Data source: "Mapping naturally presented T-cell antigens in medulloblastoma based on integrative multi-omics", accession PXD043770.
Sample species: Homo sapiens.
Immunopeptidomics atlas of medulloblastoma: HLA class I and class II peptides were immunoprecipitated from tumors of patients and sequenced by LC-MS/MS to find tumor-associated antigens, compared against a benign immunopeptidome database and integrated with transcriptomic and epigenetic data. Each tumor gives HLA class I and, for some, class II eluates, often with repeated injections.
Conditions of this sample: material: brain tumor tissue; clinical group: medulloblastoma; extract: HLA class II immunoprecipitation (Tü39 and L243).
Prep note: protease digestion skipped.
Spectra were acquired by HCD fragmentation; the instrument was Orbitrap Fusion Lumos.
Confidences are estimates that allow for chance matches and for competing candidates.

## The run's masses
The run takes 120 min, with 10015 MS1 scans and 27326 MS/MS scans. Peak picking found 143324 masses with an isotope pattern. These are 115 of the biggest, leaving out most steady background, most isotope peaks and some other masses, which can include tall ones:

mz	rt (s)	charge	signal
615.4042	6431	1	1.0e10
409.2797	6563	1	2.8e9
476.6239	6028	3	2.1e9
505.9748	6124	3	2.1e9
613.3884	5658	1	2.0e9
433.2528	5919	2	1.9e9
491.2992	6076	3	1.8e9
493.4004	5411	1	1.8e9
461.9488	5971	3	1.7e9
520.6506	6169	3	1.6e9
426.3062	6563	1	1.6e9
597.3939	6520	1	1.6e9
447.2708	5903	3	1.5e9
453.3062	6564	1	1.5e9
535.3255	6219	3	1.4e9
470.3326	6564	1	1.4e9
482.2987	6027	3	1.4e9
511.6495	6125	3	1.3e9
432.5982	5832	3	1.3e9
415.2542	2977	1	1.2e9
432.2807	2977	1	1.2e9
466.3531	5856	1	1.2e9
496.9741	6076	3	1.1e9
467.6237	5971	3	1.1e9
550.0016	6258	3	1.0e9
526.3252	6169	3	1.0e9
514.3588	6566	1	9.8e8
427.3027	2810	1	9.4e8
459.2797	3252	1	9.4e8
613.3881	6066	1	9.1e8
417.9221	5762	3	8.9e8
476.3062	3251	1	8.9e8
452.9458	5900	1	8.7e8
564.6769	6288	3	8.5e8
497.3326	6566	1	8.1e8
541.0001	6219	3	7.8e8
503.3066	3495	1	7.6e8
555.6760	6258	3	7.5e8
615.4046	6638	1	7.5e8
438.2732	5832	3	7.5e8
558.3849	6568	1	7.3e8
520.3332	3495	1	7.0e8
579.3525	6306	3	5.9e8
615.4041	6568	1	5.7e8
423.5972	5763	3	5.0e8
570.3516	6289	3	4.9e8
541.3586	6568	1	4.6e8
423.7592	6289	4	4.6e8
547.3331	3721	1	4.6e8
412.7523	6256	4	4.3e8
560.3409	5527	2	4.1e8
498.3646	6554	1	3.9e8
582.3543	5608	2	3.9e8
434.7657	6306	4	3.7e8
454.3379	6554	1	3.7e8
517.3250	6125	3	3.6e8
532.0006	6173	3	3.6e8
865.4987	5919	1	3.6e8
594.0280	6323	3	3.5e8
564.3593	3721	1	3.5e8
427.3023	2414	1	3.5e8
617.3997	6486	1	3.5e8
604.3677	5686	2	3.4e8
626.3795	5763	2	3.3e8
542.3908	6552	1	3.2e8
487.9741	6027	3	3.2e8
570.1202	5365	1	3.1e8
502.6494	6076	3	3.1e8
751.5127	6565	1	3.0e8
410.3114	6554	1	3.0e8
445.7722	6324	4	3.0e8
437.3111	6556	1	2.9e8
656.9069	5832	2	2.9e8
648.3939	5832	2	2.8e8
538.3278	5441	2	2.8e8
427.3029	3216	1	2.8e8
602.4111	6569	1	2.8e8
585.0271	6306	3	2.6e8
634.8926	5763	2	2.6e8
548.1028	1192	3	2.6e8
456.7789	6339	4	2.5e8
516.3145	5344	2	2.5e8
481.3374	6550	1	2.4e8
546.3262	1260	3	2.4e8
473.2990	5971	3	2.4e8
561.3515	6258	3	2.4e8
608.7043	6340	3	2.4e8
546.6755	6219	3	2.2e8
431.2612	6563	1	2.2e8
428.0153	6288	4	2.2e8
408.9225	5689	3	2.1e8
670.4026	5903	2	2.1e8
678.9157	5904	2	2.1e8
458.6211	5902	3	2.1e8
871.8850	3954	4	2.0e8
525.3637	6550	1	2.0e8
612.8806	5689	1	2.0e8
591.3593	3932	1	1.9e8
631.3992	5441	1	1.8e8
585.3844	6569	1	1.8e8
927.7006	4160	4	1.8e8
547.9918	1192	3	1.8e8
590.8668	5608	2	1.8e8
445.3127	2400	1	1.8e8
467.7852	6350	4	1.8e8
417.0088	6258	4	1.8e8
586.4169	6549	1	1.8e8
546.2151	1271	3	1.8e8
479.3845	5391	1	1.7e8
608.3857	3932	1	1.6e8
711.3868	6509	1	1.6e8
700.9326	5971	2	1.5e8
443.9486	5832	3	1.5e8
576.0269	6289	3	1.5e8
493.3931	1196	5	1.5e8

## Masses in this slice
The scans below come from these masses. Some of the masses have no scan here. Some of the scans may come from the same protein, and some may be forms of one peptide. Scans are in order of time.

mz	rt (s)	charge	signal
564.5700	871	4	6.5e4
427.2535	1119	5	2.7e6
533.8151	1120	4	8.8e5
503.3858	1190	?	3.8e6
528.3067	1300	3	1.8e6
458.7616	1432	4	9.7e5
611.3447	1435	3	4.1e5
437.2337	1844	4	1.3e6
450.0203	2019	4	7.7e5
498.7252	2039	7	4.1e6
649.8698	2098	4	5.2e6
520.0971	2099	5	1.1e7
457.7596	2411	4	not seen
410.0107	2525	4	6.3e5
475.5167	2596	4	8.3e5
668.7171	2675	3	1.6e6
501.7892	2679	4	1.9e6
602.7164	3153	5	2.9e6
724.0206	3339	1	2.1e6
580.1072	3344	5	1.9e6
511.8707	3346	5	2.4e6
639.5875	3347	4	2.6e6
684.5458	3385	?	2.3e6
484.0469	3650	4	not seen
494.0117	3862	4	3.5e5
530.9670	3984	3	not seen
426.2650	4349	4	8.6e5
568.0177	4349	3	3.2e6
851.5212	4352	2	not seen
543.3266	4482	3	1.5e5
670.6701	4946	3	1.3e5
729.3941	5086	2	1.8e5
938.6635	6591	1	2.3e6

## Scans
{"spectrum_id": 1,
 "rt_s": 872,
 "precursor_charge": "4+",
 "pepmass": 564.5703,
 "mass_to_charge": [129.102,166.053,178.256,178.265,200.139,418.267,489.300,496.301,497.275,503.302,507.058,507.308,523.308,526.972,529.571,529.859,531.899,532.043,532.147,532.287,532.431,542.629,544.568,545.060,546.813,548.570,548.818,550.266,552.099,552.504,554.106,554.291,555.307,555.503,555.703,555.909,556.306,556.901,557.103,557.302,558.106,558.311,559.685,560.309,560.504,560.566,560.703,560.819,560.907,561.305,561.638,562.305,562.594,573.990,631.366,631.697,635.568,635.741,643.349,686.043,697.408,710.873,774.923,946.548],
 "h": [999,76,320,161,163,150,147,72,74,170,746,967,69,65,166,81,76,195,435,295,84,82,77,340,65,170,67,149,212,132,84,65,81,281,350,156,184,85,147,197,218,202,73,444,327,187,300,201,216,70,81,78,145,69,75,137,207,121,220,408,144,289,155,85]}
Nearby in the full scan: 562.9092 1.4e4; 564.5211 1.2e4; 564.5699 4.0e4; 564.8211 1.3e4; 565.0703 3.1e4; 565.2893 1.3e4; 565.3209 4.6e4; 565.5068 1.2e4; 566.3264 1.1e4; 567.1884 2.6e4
Assignments: 166.053 -> y1, 550.266 -> y5, 710.873 -> y13++, 774.923 -> y14++, 643.349 -> y17+++, 686.043 -> y18+++, 546.813 -> y19++++, 200.139 -> b2, 418.267 -> b7++, 697.408 -> b19+++, 562.305 -> b5-NH3, 548.570 -> parent-CH4SO++++, 560.309 -> parent-NH3++++, 548.818 -> parent-CH4SO++++ 13C
Top candidate: AKKHNKKGLKKMQANNAKAM(ox) (90%)
Protein: Large ribosomal subunit protein eL29 (RPL29, P47914)

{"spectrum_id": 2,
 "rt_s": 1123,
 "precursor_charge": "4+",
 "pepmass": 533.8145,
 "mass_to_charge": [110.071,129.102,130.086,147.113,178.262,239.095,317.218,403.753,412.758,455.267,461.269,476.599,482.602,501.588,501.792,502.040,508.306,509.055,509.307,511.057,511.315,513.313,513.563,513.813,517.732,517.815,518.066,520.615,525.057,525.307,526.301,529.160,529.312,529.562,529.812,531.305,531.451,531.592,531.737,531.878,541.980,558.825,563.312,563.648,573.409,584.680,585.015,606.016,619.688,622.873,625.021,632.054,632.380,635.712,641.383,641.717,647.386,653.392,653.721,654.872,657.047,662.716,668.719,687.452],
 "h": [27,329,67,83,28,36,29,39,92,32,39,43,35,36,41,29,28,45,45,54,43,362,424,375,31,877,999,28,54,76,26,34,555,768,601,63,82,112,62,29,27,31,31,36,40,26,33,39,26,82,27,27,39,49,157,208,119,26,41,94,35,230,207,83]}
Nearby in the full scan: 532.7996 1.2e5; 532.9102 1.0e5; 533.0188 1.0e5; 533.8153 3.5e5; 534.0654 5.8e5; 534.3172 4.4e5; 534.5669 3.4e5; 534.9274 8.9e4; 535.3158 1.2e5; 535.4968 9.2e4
Assignments: 147.113 -> y1, 317.218 -> y3, 573.409 -> y5, 687.452 -> y6, 412.758 -> y7++, 531.305 -> b4, 654.872 -> b10++, 482.602 -> b11+++, 520.615 -> b12+++, 563.312 -> b13+++, 606.016 -> b14+++, 625.021 -> b15+++, 662.716 -> b16+++, 129.102 -> y1-H2O, 130.086 -> y1-NH3, 517.815 -> parent-CH4SO++++, 529.312 -> parent-H2O++++, 529.562 -> parent-NH3++++, 110.071 -> imm H, 518.066 -> parent-CH4SO++++ 13C, 529.812 -> parent-NH3++++ 13C, 563.648 -> b13+++ 13C
Top candidate: FLRNM(ox)RFAKKHNKKGLK (99%)
Protein: Large ribosomal subunit protein eL29 (RPL29, P47914)

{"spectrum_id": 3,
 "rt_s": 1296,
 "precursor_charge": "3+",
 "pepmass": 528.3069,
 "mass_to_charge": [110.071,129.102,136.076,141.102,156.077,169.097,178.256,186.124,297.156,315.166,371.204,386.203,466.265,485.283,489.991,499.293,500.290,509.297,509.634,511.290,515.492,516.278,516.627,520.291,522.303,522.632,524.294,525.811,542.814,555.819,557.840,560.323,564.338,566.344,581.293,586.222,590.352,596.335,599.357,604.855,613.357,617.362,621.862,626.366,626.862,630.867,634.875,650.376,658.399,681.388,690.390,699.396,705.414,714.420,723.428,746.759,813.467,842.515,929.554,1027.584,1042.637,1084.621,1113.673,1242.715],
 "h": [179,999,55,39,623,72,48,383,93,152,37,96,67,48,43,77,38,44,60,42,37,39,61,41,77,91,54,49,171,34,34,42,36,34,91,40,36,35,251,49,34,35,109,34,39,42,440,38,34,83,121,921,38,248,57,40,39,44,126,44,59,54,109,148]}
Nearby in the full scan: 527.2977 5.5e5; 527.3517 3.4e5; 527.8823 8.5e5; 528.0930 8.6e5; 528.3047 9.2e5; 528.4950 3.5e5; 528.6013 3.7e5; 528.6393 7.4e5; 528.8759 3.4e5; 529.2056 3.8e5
Assignments: 156.077 -> y1, 371.204 -> y3, 813.467 -> y7, 599.357 -> y11++, 634.875 -> y12++, 699.396 -> y13++, 509.297 -> y14+++, 186.124 -> b2, 315.166 -> b3, 386.203 -> b4, 542.814 -> b11++, 650.376 -> b13++, 714.420 -> b14++, 590.352 -> y11-H2O++, 626.366 -> y12-NH3++, 690.390 -> y13-H2O++, 169.097 -> b2-NH3, 297.156 -> b3-H2O, 705.414 -> b14-H2O++, 522.303 -> parent-H2O+++, 522.632 -> parent-NH3+++, 110.071 -> imm H, 509.634 -> y14+++ 13C
Top candidate: GKEAISALSRAKSKH (99%)
Protein: Xylosyltransferase 1 (XYLT1, Q86Y38)

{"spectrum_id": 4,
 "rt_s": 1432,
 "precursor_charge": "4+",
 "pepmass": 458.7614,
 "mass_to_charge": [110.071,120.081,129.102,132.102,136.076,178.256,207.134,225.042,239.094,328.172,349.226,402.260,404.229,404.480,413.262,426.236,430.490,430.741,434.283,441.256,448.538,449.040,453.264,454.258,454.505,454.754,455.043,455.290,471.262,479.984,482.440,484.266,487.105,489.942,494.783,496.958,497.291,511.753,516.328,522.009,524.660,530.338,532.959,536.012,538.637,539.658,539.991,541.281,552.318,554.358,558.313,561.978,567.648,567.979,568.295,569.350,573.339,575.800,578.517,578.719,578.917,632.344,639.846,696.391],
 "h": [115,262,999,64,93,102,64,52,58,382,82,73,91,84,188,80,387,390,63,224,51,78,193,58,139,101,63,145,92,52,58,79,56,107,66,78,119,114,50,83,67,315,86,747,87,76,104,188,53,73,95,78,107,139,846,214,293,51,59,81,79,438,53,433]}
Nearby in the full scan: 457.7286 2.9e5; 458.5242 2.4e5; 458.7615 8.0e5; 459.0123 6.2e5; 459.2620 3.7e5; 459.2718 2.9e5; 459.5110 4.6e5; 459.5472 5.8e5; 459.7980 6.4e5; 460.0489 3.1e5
Assignments: 132.102 -> y1, 568.295 -> y9++, 632.344 -> y10++, 696.391 -> y11++, 328.172 -> b3, 441.256 -> b4, 569.350 -> b5, 349.226 -> b6++, 538.637 -> b13+++, 567.648 -> b14+++, 413.262 -> a4, 454.258 -> parent-H2O++++, 454.505 -> parent-NH3++++, 136.076 -> imm Y, 454.754 -> parent-NH3++++ 13C, 567.979 -> b14+++ 13C
Top candidate: RNGIKKPRSQRYESL (90%)
Protein: Large ribosomal subunit protein eL29 (RPL29, P47914)

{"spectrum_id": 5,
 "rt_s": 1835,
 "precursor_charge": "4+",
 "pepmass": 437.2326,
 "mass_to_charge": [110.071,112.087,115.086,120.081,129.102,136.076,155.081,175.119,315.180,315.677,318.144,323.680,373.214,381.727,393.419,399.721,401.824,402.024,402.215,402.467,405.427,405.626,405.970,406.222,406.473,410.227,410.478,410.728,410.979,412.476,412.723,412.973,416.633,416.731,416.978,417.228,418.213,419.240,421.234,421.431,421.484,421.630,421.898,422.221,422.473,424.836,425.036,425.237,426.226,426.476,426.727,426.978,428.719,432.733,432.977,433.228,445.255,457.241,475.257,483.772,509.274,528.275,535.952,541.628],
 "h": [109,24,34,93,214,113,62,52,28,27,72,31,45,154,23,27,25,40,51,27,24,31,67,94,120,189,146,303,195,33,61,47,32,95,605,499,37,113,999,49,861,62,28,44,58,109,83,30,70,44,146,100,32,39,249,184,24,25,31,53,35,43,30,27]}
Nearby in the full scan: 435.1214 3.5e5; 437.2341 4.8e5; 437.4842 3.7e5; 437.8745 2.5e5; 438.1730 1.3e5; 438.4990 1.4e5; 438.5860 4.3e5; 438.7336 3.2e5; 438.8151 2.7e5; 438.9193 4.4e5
Assignments: 417.228 -> y7++, 509.274 -> y9++, 457.241 -> b9++, 432.733 -> parent-H2O++++, 432.977 -> parent-NH3++++, 112.087 -> imm R-NH3, 120.081 -> imm F, 433.228 -> parent-NH3++++ 13C
Top candidate: KGDPFLASPTSDREII (60%)
Protein: Voltage-gated inwardly rectifying potassium channel KCNH2 (KCNH2, Q12809), if the peptide is right

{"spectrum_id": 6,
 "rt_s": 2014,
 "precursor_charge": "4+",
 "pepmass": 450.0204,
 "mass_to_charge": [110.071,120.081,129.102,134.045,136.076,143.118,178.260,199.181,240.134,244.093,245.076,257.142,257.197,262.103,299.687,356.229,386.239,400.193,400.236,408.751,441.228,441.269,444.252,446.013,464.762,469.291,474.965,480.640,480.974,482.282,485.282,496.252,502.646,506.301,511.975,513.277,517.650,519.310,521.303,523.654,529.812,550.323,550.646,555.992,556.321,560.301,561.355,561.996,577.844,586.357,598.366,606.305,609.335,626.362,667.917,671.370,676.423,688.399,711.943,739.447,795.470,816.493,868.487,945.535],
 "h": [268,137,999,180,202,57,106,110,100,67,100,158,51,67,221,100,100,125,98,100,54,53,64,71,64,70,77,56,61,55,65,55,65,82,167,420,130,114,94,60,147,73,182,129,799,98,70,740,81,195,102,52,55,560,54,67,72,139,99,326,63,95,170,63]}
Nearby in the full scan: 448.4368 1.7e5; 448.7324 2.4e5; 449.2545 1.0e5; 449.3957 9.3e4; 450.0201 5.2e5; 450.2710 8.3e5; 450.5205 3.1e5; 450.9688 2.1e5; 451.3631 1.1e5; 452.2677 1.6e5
Assignments: 134.045 -> y1, 262.103 -> y2, 560.301 -> y5, 688.399 -> y6, 816.493 -> y7, 408.751 -> y7++, 945.535 -> y8, 529.812 -> y9++, 586.357 -> y10++, 519.310 -> y13+++, 561.996 -> y14+++, 513.277 -> b4, 257.142 -> b4++, 626.362 -> b5, 739.447 -> b6, 244.093 -> y2-H2O, 245.076 -> y2-NH3, 671.370 -> y6-NH3, 400.236 -> y7-NH3++, 464.762 -> y8-NH3++, 521.303 -> y9-NH3++, 577.844 -> y10-NH3++, 496.252 -> b4-NH3, 609.335 -> b5-NH3, 482.282 -> b8-H2O++, 485.282 -> a4, 598.366 -> a5, 257.197 -> internal KK, 386.239 -> internal EKK, 400.193 -> internal QRD
Top candidate: IQRDILLEKKKVAQD (99%)
Protein: Mannosyl-oligosaccharide 1,2-alpha-mannosidase IA (MAN1A1, P33908)

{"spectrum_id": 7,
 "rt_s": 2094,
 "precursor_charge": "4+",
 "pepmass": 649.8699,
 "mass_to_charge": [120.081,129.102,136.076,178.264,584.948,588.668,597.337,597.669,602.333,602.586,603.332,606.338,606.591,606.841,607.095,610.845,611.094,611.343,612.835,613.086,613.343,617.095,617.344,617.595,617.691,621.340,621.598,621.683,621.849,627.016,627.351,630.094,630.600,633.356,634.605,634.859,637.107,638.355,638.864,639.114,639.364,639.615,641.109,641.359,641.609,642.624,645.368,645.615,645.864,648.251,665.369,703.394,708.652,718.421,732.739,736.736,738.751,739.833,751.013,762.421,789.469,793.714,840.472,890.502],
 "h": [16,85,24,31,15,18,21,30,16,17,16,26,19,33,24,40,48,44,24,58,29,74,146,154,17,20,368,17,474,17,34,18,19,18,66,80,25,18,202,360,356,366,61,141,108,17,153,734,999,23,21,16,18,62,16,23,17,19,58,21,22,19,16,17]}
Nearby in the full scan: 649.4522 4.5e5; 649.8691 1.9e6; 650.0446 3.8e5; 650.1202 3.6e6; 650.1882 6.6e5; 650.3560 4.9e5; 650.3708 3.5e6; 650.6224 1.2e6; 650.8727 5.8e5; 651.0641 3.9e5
Assignments: 718.421 -> y6, 789.469 -> y7, 890.502 -> y8, 762.421 -> y13++, 840.472 -> y14++, 603.332 -> b14+++, 627.016 -> b15+++, 736.736 -> b18+++, 645.368 -> parent-H2O++++, 645.615 -> parent-NH3++++, 136.076 -> imm Y, 627.351 -> b15+++ 13C, 645.864 -> parent-NH3++++ 13C
Top candidate: VQRLTYRRRLSYNTASNKTRL (90%)
Protein: Large ribosomal subunit protein eL34 (RPL34, P49207)

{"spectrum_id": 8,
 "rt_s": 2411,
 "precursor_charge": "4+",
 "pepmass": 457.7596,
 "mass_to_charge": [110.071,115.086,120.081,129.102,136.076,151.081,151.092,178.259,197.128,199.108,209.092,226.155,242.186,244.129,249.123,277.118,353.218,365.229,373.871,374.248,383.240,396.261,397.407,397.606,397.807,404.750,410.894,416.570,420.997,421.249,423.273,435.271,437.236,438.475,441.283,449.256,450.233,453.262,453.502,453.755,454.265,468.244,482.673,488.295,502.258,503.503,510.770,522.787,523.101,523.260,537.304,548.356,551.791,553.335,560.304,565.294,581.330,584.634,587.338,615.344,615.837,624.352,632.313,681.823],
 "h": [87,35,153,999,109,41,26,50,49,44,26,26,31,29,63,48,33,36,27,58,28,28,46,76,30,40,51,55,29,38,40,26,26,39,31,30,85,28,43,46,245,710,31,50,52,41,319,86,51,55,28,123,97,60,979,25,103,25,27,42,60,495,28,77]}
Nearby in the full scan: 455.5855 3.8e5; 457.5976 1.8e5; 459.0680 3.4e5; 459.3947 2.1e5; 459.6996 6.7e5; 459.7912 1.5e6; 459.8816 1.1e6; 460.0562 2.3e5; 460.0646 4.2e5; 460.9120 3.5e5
Assignments: 488.295 -> y4, 437.236 -> y7++, 510.770 -> y8++, 560.304 -> y9++, 373.871 -> y9+++, 624.352 -> y10++, 416.570 -> y10+++, 454.265 -> y11+++, 353.218 -> b3, 468.244 -> b4, 581.330 -> b5, 404.750 -> b7++, 502.258 -> y8-NH3++, 551.791 -> y9-NH3++, 615.344 -> y10-H2O++, 615.837 -> y10-NH3++, 450.233 -> b4-H2O, 197.128 -> a2, 553.335 -> a5, 453.262 -> parent-H2O++++, 453.502 -> parent-NH3++++, 242.186 -> internal LK, 244.129 -> internal KD, 120.081 -> imm F, 453.755 -> parent-NH3++++ 13C
Top candidate: (pyro)-QLKDIKVFNRDRQKG (99%)
Protein: Prolow-density lipoprotein receptor-related protein 1 (LRP1, Q07954)

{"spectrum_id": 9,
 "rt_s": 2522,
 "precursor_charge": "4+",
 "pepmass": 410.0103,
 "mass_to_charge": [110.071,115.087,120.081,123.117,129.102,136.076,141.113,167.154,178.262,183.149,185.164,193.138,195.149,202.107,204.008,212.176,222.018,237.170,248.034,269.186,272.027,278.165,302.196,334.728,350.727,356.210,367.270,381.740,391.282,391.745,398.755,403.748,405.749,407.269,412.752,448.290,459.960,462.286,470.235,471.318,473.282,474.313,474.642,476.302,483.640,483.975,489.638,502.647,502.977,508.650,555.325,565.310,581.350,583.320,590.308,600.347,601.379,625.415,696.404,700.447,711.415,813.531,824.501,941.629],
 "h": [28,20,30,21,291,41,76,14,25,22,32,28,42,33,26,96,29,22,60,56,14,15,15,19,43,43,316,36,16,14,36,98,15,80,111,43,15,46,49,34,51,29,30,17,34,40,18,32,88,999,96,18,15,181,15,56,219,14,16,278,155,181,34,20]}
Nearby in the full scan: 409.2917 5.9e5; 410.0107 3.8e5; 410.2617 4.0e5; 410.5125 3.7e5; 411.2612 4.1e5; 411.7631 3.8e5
Assignments: 473.282 -> y5, 601.379 -> y6, 700.447 -> y7, 350.727 -> y7++, 813.531 -> y8, 407.269 -> y8++, 941.629 -> y9, 471.318 -> y9++, 476.302 -> y13+++, 508.650 -> y14+++, 381.740 -> y14++++, 583.320 -> b5, 696.404 -> b6, 824.501 -> b7, 412.752 -> b7++, 398.755 -> y8-NH3++, 565.310 -> b5-H2O, 403.748 -> b7-H2O++, 183.149 -> a2, 555.325 -> a5, 470.235 -> internal PRES, 711.415 -> internal PRESIK
Top candidate: IPRESIKLVKRLGAG (99%)
Protein: Tyrosine-protein kinase Lyn (LYN, P07948)

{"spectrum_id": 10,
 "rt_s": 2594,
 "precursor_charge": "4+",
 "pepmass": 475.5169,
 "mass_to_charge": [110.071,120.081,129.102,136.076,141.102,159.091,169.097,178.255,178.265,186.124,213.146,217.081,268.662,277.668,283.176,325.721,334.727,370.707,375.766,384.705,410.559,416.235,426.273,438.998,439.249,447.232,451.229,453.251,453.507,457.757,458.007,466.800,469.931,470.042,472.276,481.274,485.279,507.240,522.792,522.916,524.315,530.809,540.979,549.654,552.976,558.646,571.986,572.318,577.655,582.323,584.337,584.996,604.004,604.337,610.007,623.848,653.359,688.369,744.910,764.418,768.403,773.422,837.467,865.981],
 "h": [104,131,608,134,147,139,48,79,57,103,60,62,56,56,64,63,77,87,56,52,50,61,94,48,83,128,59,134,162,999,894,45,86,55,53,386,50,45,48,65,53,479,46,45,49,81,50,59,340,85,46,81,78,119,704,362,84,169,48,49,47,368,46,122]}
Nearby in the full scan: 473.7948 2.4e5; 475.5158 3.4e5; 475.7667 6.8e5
Assignments: 507.240 -> y5, 481.274 -> y9++, 530.809 -> y10++, 623.848 -> y11++, 416.235 -> y11+++, 688.369 -> y12++, 744.910 -> y13++, 773.422 -> y14++, 837.467 -> y15++, 558.646 -> y15+++, 865.981 -> y16++, 577.655 -> y16+++, 610.007 -> y17+++, 457.757 -> y17++++, 169.097 -> b2, 524.315 -> b6, 653.359 -> b7, 764.418 -> y14-H2O++, 141.102 -> a2, 186.124 -> internal GK, 217.081 -> internal TD, 283.176 -> internal PGK, 582.323 -> internal PGKGLE, 159.091 -> imm W, 458.007 -> y17++++ 13C
Top candidate: APGKGLEWVGRIKSKTDG (99%)
Protein: Immunoglobulin heavy variable 3-15 (IGHV3-15, A0A0B4J1V0)

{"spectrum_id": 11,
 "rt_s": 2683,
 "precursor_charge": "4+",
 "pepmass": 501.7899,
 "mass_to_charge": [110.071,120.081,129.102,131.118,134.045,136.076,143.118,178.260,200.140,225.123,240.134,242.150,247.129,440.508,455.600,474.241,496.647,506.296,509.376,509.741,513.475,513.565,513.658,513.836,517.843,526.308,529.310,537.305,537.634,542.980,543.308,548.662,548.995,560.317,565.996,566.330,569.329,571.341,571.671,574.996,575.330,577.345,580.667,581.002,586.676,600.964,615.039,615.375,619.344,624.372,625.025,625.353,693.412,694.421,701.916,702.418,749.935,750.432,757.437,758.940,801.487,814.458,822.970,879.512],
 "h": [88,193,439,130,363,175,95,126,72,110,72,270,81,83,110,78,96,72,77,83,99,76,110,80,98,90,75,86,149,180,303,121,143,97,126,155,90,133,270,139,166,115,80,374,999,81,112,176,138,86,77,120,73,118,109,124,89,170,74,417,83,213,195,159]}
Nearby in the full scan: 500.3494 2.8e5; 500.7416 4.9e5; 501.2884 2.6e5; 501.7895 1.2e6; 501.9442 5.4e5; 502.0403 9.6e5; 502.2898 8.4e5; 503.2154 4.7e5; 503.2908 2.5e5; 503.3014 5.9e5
Assignments: 134.045 -> y1, 247.129 -> y2, 242.150 -> b2, 701.916 -> b11++, 548.662 -> b13+++, 879.512 -> b14++, 586.676 -> b14+++, 624.372 -> b15+++, 560.317 -> y9-NH3++, 225.123 -> b2-NH3, 110.071 -> imm H, 548.995 -> b13+++ 13C, 702.418 -> b11++ 13C
Top candidate: IQEKLQQLKRHIQNID (90%)
Protein: Apolipoprotein B-100 (APOB, P04114)

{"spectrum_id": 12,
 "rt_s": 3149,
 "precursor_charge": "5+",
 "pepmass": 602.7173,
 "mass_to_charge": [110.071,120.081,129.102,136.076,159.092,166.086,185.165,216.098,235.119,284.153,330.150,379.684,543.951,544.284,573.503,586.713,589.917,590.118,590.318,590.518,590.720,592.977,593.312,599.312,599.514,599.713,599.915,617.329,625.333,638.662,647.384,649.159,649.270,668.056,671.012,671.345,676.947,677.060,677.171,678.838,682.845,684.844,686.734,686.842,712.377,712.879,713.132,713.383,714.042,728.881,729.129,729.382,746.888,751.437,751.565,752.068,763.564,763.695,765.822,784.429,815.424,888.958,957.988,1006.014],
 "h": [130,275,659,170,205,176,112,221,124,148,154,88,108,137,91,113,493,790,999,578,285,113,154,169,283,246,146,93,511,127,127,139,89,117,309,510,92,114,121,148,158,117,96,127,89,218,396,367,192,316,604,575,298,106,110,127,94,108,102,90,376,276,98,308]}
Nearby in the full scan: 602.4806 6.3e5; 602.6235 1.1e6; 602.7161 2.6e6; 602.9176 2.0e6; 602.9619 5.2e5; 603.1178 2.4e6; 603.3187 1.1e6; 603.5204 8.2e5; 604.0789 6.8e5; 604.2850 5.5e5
Assignments: 166.086 -> y1, 625.333 -> y9++, 682.845 -> y10++, 746.888 -> y11++, 815.424 -> y12++, 543.951 -> y12+++, 888.958 -> y13++, 592.977 -> y13+++, 638.662 -> y14+++, 1006.014 -> y15++, 671.012 -> y15+++, 784.429 -> y18+++, 330.150 -> b6++, 379.684 -> b7++, 617.329 -> b11++, 589.917 -> parent-CH4SO^5, 599.312 -> parent-NH3^5, 110.071 -> imm H, 120.081 -> imm F, 159.092 -> imm W, 544.284 -> y12+++ 13C, 590.118 -> parent-CH4SO^5 13C, 590.318 -> parent-CH4SO^5 13C2, 590.518 -> parent-CH4SO^5 13C3, 593.312 -> y13+++ 13C, 599.514 -> parent-NH3^5 13C, 599.713 -> parent-NH3^5 13C2, 599.915 -> parent-NH3^5 13C3, 671.345 -> y15+++ 13C
Top candidate: PSRNGM(ox)VLKPHFHKDWQRRVATWF (90%)
Protein: Large ribosomal subunit protein eL13 (RPL13, P26373)

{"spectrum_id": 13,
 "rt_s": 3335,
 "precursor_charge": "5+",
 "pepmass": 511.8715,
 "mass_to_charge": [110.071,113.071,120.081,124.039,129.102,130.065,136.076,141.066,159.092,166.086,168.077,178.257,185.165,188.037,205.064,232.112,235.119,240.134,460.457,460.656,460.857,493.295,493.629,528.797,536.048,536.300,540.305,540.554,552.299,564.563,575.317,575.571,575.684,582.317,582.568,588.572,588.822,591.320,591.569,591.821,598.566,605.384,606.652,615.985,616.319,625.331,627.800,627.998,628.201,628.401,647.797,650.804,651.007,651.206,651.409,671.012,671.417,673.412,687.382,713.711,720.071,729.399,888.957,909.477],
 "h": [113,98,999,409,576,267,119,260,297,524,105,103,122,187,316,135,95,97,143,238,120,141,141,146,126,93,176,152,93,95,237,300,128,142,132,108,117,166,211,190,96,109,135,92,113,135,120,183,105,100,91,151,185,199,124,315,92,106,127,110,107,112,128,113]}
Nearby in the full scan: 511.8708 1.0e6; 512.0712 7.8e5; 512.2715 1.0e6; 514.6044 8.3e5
Against scan 12, this peptide measures about 454.23 Da lighter. Shared peaks include that scan's y1, y9++ and y15+++.
Assignments: 166.086 -> y1, 625.331 -> y9++, 671.012 -> y15+++, 713.711 -> y16+++, 205.064 -> b2, 888.957 -> b14++, 141.066 -> b2-CH4SO, 240.134 -> b3-CH4SO, 110.071 -> imm H, 120.081 -> imm F, 159.092 -> imm W
Top candidate: GM(ox)VLKPHFHKDWQRRVATWF (90%)
Protein: Large ribosomal subunit protein eL13 (RPL13, P26373)

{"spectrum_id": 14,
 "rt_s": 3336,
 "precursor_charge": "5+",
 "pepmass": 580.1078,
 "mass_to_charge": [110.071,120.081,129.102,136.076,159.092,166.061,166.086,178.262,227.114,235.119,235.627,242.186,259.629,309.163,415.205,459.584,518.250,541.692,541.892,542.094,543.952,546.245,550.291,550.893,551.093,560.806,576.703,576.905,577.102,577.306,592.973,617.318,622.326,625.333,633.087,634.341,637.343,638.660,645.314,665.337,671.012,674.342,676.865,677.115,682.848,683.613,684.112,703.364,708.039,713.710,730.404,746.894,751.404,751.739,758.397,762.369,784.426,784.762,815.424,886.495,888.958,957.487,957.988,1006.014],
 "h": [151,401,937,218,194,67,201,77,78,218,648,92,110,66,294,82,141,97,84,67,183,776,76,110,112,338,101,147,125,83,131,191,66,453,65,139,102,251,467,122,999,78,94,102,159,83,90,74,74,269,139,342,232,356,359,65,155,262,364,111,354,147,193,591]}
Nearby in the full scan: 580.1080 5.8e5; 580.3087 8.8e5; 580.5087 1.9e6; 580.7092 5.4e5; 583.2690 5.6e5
Relative to scan 12, the neutral mass is about 113.05 Da lighter. Shared peaks include scan 12's y12++, y12+++, y13++, y13+++, y14+++, y15++, y15+++ and y18+++. Shifted by that mass, divided by the ion's charge: that scan's b11++ to 560.806 (b10++ here).
Assignments: 166.086 -> y1, 625.333 -> y9++, 682.848 -> y10++, 746.894 -> y11++, 815.424 -> y12++, 543.952 -> y12+++, 888.958 -> y13++, 592.973 -> y13+++, 957.487 -> y14++, 638.660 -> y14+++, 1006.014 -> y15++, 671.012 -> y15+++, 713.710 -> y16+++, 751.404 -> y17+++, 784.426 -> y18+++, 415.205 -> b4, 546.245 -> b5, 645.314 -> b6, 758.397 -> b7, 886.495 -> b8, 560.806 -> b10++, 634.341 -> b11++, 227.114 -> b2-NH3, 518.250 -> a5, 617.318 -> a6, 730.404 -> a7, 576.703 -> parent-NH3^5, 235.119 -> internal PH, 242.186 -> internal LK, 550.291 -> internal HFHK, 762.369 -> internal PHFHKD, 110.071 -> imm H, 120.081 -> imm F, 159.092 -> imm W, 576.905 -> parent-NH3^5 13C, 577.102 -> parent-NH3^5 13C2, 577.306 -> parent-NH3^5 13C3, 751.739 -> y17+++ 13C, 784.762 -> y18+++ 13C, 957.988 -> y14++ 13C
Top candidate: SRNGMVLKPHFHKDWQRRVATWF (99%)
Protein: Large ribosomal subunit protein eL13 (RPL13, P26373)

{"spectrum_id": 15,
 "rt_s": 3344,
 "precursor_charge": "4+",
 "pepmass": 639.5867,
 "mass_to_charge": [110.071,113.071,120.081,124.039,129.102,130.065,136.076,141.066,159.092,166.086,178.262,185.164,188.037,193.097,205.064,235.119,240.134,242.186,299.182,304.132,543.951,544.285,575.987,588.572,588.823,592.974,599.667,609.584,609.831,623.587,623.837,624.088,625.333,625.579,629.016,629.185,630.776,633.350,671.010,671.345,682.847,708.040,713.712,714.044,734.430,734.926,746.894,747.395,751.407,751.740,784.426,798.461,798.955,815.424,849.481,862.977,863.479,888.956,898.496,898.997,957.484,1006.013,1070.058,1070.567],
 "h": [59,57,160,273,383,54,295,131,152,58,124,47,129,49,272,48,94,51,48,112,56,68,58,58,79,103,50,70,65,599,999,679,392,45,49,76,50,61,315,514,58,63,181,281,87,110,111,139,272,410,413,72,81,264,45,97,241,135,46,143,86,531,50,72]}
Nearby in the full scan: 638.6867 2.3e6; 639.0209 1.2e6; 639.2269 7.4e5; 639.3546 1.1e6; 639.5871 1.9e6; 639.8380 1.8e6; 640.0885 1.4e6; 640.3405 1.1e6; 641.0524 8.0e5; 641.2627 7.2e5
The same neutral mass as scan 13, at another charge and at about the same time. The peaks in common include that scan's b2, b14++, y1, y9++, y15+++ and y16+++.
Assignments: 166.086 -> y1, 625.333 -> y9++, 682.847 -> y10++, 815.424 -> y12++, 543.951 -> y12+++, 957.484 -> y14++, 1006.013 -> y15++, 671.010 -> y15+++, 1070.058 -> y16++, 713.712 -> y16+++, 751.407 -> y17+++, 784.426 -> y18+++, 588.572 -> y18++++, 205.064 -> b2, 304.132 -> b3, 888.956 -> b14++, 592.974 -> b14+++, 141.066 -> b2-CH4SO, 240.134 -> b3-CH4SO, 623.587 -> parent-CH4SO++++, 110.071 -> imm H, 120.081 -> imm F, 159.092 -> imm W, 544.285 -> y12+++ 13C, 588.823 -> y18++++ 13C, 623.837 -> parent-CH4SO++++ 13C, 624.088 -> parent-CH4SO++++ 13C2, 671.345 -> y15+++ 13C, 714.044 -> y16+++ 13C, 751.740 -> y17+++ 13C, 1070.567 -> y16++ 13C
Top candidate: GM(ox)VLKPHFHKDWQRRVATWF (99%)
Protein: Large ribosomal subunit protein eL13 (RPL13, P26373)

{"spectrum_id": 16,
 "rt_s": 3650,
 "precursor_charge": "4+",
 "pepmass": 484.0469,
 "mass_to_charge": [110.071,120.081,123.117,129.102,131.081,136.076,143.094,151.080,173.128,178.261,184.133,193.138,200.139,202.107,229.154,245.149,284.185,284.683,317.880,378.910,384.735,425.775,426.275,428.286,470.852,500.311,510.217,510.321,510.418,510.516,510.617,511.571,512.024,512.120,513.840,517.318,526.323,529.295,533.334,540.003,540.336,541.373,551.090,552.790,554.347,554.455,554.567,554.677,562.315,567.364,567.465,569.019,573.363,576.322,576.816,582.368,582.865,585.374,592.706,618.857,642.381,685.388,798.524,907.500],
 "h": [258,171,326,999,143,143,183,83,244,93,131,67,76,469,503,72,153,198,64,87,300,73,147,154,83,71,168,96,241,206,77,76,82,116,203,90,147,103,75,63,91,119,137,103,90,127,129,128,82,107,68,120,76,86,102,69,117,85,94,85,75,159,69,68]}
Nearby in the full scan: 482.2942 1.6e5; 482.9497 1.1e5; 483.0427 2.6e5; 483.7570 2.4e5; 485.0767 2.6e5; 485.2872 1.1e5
Assignments: 229.154 -> y2, 428.286 -> y4, 541.373 -> y5, 513.840 -> y9++, 582.368 -> y10++, 529.295 -> b5, 642.381 -> b6, 907.500 -> b8, 131.081 -> a2, 110.071 -> imm H, 120.081 -> imm F
Top candidate: SAKELLQHPFLKLAKPL (99%)
Protein: Serine/threonine-protein kinase PAK 2 (PAK2, Q13177) (or a close relative)

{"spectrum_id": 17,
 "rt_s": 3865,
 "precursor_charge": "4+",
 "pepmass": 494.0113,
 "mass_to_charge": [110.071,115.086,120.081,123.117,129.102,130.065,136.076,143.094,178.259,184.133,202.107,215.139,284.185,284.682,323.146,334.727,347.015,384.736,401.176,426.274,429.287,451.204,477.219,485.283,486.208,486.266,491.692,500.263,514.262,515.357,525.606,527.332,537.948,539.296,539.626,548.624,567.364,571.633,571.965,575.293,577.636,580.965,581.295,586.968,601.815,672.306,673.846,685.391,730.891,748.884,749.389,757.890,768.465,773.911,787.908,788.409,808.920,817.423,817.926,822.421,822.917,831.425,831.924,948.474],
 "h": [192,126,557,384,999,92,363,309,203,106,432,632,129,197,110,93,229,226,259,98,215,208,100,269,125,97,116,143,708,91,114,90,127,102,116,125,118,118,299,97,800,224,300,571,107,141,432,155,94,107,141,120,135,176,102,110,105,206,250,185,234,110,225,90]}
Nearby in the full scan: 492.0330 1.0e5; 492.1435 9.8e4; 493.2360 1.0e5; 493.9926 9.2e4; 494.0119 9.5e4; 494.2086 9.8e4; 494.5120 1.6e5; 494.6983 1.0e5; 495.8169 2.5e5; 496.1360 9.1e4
Assignments: 215.139 -> y2, 673.846 -> y11++, 401.176 -> b3, 514.262 -> b4, 500.263 -> b8++, 787.908 -> b12++, 525.606 -> b12+++, 586.968 -> b14+++, 486.266 -> a4, 120.081 -> imm F, 788.409 -> b12++ 13C
Top candidate: DRELISERWKNFPSPV (90%)
Protein: Hemopexin (HPX, P02790)

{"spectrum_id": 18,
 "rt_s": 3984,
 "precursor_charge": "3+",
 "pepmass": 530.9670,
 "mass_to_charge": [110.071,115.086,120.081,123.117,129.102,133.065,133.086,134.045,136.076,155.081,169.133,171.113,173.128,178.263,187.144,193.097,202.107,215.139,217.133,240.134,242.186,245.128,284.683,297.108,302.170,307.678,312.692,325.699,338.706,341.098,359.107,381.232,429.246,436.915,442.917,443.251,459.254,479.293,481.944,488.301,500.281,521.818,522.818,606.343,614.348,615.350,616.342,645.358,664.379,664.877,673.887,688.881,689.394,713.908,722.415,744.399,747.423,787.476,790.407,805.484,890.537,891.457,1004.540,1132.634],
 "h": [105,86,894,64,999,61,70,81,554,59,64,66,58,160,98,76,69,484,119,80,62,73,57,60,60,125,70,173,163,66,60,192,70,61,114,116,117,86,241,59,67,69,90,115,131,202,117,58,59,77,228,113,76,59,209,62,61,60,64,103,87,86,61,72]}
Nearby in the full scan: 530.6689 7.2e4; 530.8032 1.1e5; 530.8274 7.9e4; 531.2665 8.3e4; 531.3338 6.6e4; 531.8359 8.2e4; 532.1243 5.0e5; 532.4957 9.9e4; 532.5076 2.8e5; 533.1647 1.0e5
Assignments: 215.139 -> y2, 302.170 -> y3, 891.457 -> y8, 1004.540 -> y9, 1132.634 -> y10, 673.887 -> y12++, 722.415 -> y13++, 481.944 -> y13+++, 245.128 -> b2, 688.881 -> b12++, 664.877 -> y12-H2O++, 217.133 -> a2, 120.081 -> imm F
Top candidate: FPTIKIFQKGESPV (99%)
Protein: Protein disulfide-isomerase A6 (PDIA6, Q15084)

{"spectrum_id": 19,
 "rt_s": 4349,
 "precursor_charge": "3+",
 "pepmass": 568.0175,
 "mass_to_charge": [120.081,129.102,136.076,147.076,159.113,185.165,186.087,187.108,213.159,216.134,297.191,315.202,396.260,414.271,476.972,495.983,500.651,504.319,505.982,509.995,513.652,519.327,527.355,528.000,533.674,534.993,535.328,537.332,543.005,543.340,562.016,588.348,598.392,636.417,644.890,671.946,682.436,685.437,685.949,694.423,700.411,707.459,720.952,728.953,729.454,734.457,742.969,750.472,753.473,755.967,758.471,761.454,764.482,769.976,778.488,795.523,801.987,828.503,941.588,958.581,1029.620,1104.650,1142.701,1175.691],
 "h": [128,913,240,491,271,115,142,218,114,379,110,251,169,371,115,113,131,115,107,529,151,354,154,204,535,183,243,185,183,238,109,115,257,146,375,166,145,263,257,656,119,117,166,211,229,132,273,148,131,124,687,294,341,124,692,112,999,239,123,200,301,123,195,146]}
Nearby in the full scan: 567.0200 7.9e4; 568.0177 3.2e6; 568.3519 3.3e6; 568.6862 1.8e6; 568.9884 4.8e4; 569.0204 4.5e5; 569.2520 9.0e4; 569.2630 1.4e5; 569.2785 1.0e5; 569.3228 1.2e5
Assignments: 147.076 -> y2, 700.411 -> y7, 828.503 -> y8, 941.588 -> y9, 1104.650 -> y10, 1175.691 -> y11, 588.348 -> y11++, 644.890 -> y12++, 694.423 -> y13++, 758.471 -> y14++, 505.982 -> y14+++, 801.987 -> y15++, 534.993 -> y15+++, 187.108 -> b2, 315.202 -> b3, 414.271 -> b4, 527.355 -> b5, 598.392 -> b6, 761.454 -> b7, 636.417 -> b11++, 685.949 -> b12++, 742.969 -> b13++, 778.488 -> b14++, 297.191 -> b3-H2O, 396.260 -> b4-H2O, 734.457 -> b13-NH3++, 769.976 -> b14-NH3++, 159.113 -> a2, 562.016 -> parent-H2O+++, 185.165 -> internal VI-CO, 186.087 -> internal NA, 213.159 -> internal VI, 216.134 -> internal SK, 136.076 -> imm Y, 535.328 -> y15+++ 13C
Top candidate: VSKVIAYLKRLVNAAG (99%)
Protein: Secretogranin-2 (SCG2, P13521)

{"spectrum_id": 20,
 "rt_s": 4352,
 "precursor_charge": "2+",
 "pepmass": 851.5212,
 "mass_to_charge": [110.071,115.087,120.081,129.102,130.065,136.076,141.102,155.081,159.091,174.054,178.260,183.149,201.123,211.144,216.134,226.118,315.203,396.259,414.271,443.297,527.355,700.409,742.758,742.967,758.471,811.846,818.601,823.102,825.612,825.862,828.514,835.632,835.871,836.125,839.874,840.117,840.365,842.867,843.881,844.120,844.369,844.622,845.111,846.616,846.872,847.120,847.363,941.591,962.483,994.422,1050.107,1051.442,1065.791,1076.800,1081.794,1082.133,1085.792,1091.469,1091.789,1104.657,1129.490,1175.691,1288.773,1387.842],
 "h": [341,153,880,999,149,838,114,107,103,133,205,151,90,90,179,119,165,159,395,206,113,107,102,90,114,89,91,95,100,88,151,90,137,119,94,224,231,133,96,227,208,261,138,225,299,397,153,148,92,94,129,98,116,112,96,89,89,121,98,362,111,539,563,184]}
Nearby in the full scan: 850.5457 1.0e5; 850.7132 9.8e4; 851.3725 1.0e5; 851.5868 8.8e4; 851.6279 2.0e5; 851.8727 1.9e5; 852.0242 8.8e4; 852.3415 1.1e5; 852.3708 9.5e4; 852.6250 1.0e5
Same neutral mass as scan 19, at another charge and at about the same time. The peaks in common include scan 19's b4, b5, b13++, y7, y9, y10, y11 and y14++.
Assignments: 700.409 -> y7, 941.591 -> y9, 1104.657 -> y10, 1175.691 -> y11, 1288.773 -> y12, 1387.842 -> y13, 758.471 -> y14++, 315.203 -> b3, 414.271 -> b4, 527.355 -> b5, 742.967 -> b13++, 396.259 -> b4-H2O, 136.076 -> imm Y
Top candidate: VSKVIAYLKRLVNAAG (99%)
Protein: Secretogranin-2 (SCG2, P13521)

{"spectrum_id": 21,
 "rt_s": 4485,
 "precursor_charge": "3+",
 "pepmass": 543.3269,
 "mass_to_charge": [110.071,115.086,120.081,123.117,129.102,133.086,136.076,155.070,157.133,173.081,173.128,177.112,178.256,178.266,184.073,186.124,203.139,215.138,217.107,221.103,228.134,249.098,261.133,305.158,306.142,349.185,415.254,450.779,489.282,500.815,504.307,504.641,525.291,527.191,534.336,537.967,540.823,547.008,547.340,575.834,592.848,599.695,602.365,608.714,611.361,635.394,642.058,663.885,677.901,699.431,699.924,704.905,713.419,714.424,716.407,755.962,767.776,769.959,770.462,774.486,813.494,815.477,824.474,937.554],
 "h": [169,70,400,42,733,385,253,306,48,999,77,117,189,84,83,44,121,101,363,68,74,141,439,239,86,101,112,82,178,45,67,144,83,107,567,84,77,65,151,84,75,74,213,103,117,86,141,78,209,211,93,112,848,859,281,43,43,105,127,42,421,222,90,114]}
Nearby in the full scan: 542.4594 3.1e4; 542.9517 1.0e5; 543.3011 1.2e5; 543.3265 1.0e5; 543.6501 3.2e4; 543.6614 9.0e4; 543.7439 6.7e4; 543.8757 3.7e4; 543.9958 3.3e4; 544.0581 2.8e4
Assignments: 203.139 -> y2, 714.424 -> y7, 813.494 -> y8, 489.282 -> b4, 602.365 -> b5, 716.407 -> b6, 815.477 -> b7, 592.848 -> b10++, 677.901 -> b12++, 713.419 -> b13++, 769.959 -> b14++, 704.905 -> b13-NH3++, 120.081 -> imm F, 770.462 -> b14++ 13C
Top candidate: KNFVINVVNRLGAIA (99%)
Protein: Collagen alpha-2(VI) chain (COL6A2, P12110)

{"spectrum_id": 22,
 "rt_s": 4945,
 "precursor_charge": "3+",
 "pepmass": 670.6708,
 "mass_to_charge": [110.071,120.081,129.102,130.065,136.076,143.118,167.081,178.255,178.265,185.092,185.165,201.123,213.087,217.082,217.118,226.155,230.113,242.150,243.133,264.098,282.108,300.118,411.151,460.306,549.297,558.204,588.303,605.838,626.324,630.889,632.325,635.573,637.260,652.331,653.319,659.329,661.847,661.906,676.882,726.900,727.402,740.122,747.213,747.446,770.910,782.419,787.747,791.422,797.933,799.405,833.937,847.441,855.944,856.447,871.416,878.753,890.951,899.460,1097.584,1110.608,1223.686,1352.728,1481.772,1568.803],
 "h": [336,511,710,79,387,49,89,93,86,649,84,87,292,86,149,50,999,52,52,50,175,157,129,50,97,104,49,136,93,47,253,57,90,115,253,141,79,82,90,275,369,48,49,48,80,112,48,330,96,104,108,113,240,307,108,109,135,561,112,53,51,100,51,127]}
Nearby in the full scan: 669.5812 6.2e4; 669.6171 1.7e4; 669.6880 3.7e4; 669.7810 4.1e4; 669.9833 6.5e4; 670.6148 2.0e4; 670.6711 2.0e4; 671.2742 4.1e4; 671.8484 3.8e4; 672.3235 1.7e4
Assignments: 230.113 -> y2, 871.416 -> y7, 1097.584 -> y9, 549.297 -> y9++, 605.838 -> y10++, 726.900 -> y12++, 791.422 -> y13++, 855.944 -> y14++, 899.460 -> y15++, 632.325 -> y16+++, 213.087 -> b2, 300.118 -> b3, 558.204 -> b5, 890.951 -> b15++, 661.847 -> y11-NH3++, 782.419 -> y13-H2O++, 282.108 -> b3-H2O, 411.151 -> b4-H2O, 185.092 -> a2, 217.082 -> internal SE, 243.133 -> internal EI, 110.071 -> imm H, 136.076 -> imm Y, 727.402 -> y12++ 13C, 856.447 -> y14++ 13C
Top candidate: DPSEEIEILLRYGQHPN (99%)
Protein: Ribosomal protein S6 kinase alpha-1 (RPS6KA1, Q15418) (or a close relative)

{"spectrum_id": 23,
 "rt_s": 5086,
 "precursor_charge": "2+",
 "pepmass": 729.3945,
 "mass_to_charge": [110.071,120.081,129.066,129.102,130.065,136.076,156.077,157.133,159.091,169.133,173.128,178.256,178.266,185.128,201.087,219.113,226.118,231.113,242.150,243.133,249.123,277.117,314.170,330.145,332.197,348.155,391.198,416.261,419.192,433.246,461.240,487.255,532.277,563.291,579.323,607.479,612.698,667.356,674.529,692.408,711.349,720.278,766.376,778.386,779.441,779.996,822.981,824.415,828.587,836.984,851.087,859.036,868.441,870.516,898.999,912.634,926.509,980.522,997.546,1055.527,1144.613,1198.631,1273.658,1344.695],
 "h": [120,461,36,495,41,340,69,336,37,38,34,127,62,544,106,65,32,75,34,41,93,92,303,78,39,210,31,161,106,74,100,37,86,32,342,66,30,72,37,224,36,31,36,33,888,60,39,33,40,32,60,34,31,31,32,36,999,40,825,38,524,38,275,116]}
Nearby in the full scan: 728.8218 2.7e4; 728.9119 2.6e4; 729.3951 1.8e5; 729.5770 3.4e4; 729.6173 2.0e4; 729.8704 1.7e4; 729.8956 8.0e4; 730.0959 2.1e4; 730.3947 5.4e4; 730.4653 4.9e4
Assignments: 416.261 -> y3, 579.323 -> y4, 692.408 -> y5, 779.441 -> y6, 926.509 -> y7, 997.546 -> y8, 1144.613 -> y9, 1273.658 -> y10, 1344.695 -> y11, 185.128 -> b2, 314.170 -> b3, 461.240 -> b4, 532.277 -> b5, 766.376 -> b7, 1198.631 -> b10, 242.150 -> y2-H2O, 243.133 -> y2-NH3, 980.522 -> y8-NH3, 157.133 -> a2, 433.246 -> a4, 201.087 -> internal AE, 219.113 -> internal FA, 249.123 -> internal EF-CO, 277.117 -> internal EF, 330.145 -> internal AEF-H2O, 348.155 -> internal AEF, 419.192 -> internal AEFA, 120.081 -> imm F, 136.076 -> imm Y
Top candidate: LAEFAFSLYRQL (99%)
Protein: Alpha-1-antitrypsin (SERPINA1, P01009)

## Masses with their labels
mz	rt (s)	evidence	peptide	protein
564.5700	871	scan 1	AKKHNKKGLKKMQANNAKAM(ox)	RPL29
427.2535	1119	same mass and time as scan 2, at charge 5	FLRNM(ox)RFAKKHNKKGLK	RPL29
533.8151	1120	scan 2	FLRNM(ox)RFAKKHNKKGLK	RPL29
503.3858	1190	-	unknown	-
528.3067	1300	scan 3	GKEAISALSRAKSKH	XYLT1
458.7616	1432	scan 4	RNGIKKPRSQRYESL	RPL29
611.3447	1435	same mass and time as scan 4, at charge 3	RNGIKKPRSQRYESL	RPL29
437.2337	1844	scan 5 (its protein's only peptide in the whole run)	KGDPFLASPTSDREII (uncertain)	KCNH2, if the peptide is right (rests on one peptide)
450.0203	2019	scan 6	IQRDILLEKKKVAQD	MAN1A1
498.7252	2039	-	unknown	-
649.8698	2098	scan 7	VQRLTYRRRLSYNTASNKTRL	RPL34
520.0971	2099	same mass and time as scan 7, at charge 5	VQRLTYRRRLSYNTASNKTRL	RPL34
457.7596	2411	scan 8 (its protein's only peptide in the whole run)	(pyro)-QLKDIKVFNRDRQKG	LRP1 (rests on one peptide)
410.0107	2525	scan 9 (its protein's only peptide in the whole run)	IPRESIKLVKRLGAG	LYN (rests on one peptide)
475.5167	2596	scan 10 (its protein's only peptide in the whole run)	APGKGLEWVGRIKSKTDG	IGHV3-15 (rests on one peptide)
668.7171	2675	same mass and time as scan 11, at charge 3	IQEKLQQLKRHIQNID	APOB
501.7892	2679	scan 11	IQEKLQQLKRHIQNID	APOB
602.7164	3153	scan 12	PSRNGM(ox)VLKPHFHKDWQRRVATWF	RPL13
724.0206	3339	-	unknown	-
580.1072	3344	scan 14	SRNGMVLKPHFHKDWQRRVATWF	RPL13
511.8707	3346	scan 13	GM(ox)VLKPHFHKDWQRRVATWF	RPL13
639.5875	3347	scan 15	GM(ox)VLKPHFHKDWQRRVATWF	RPL13
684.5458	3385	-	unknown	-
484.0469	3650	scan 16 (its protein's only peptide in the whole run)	SAKELLQHPFLKLAKPL	PAK2 (or a close relative) (rests on one peptide)
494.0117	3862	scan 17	DRELISERWKNFPSPV	HPX
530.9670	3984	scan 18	FPTIKIFQKGESPV	PDIA6
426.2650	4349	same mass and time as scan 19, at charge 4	VSKVIAYLKRLVNAAG	SCG2
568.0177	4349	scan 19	VSKVIAYLKRLVNAAG	SCG2
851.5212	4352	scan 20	VSKVIAYLKRLVNAAG	SCG2
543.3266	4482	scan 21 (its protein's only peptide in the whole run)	KNFVINVVNRLGAIA	COL6A2 (rests on one peptide)
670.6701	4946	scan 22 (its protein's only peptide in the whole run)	DPSEEIEILLRYGQHPN	RPS6KA1 (or a close relative) (rests on one peptide)
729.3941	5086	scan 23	LAEFAFSLYRQL	SERPINA1
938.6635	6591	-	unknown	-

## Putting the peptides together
- Scans 1, 2 and 4: 3 peptides of Large ribosomal subunit protein eL29 (RPL29, P47914). These scans cover residues 18-32 and 39-65 of its 159 residues.
- Scans 12, 13, 14 and 15: 3 peptides of Large ribosomal subunit protein eL13 (RPL13, P26373). These scans cover residues 3-26 of its 211 residues.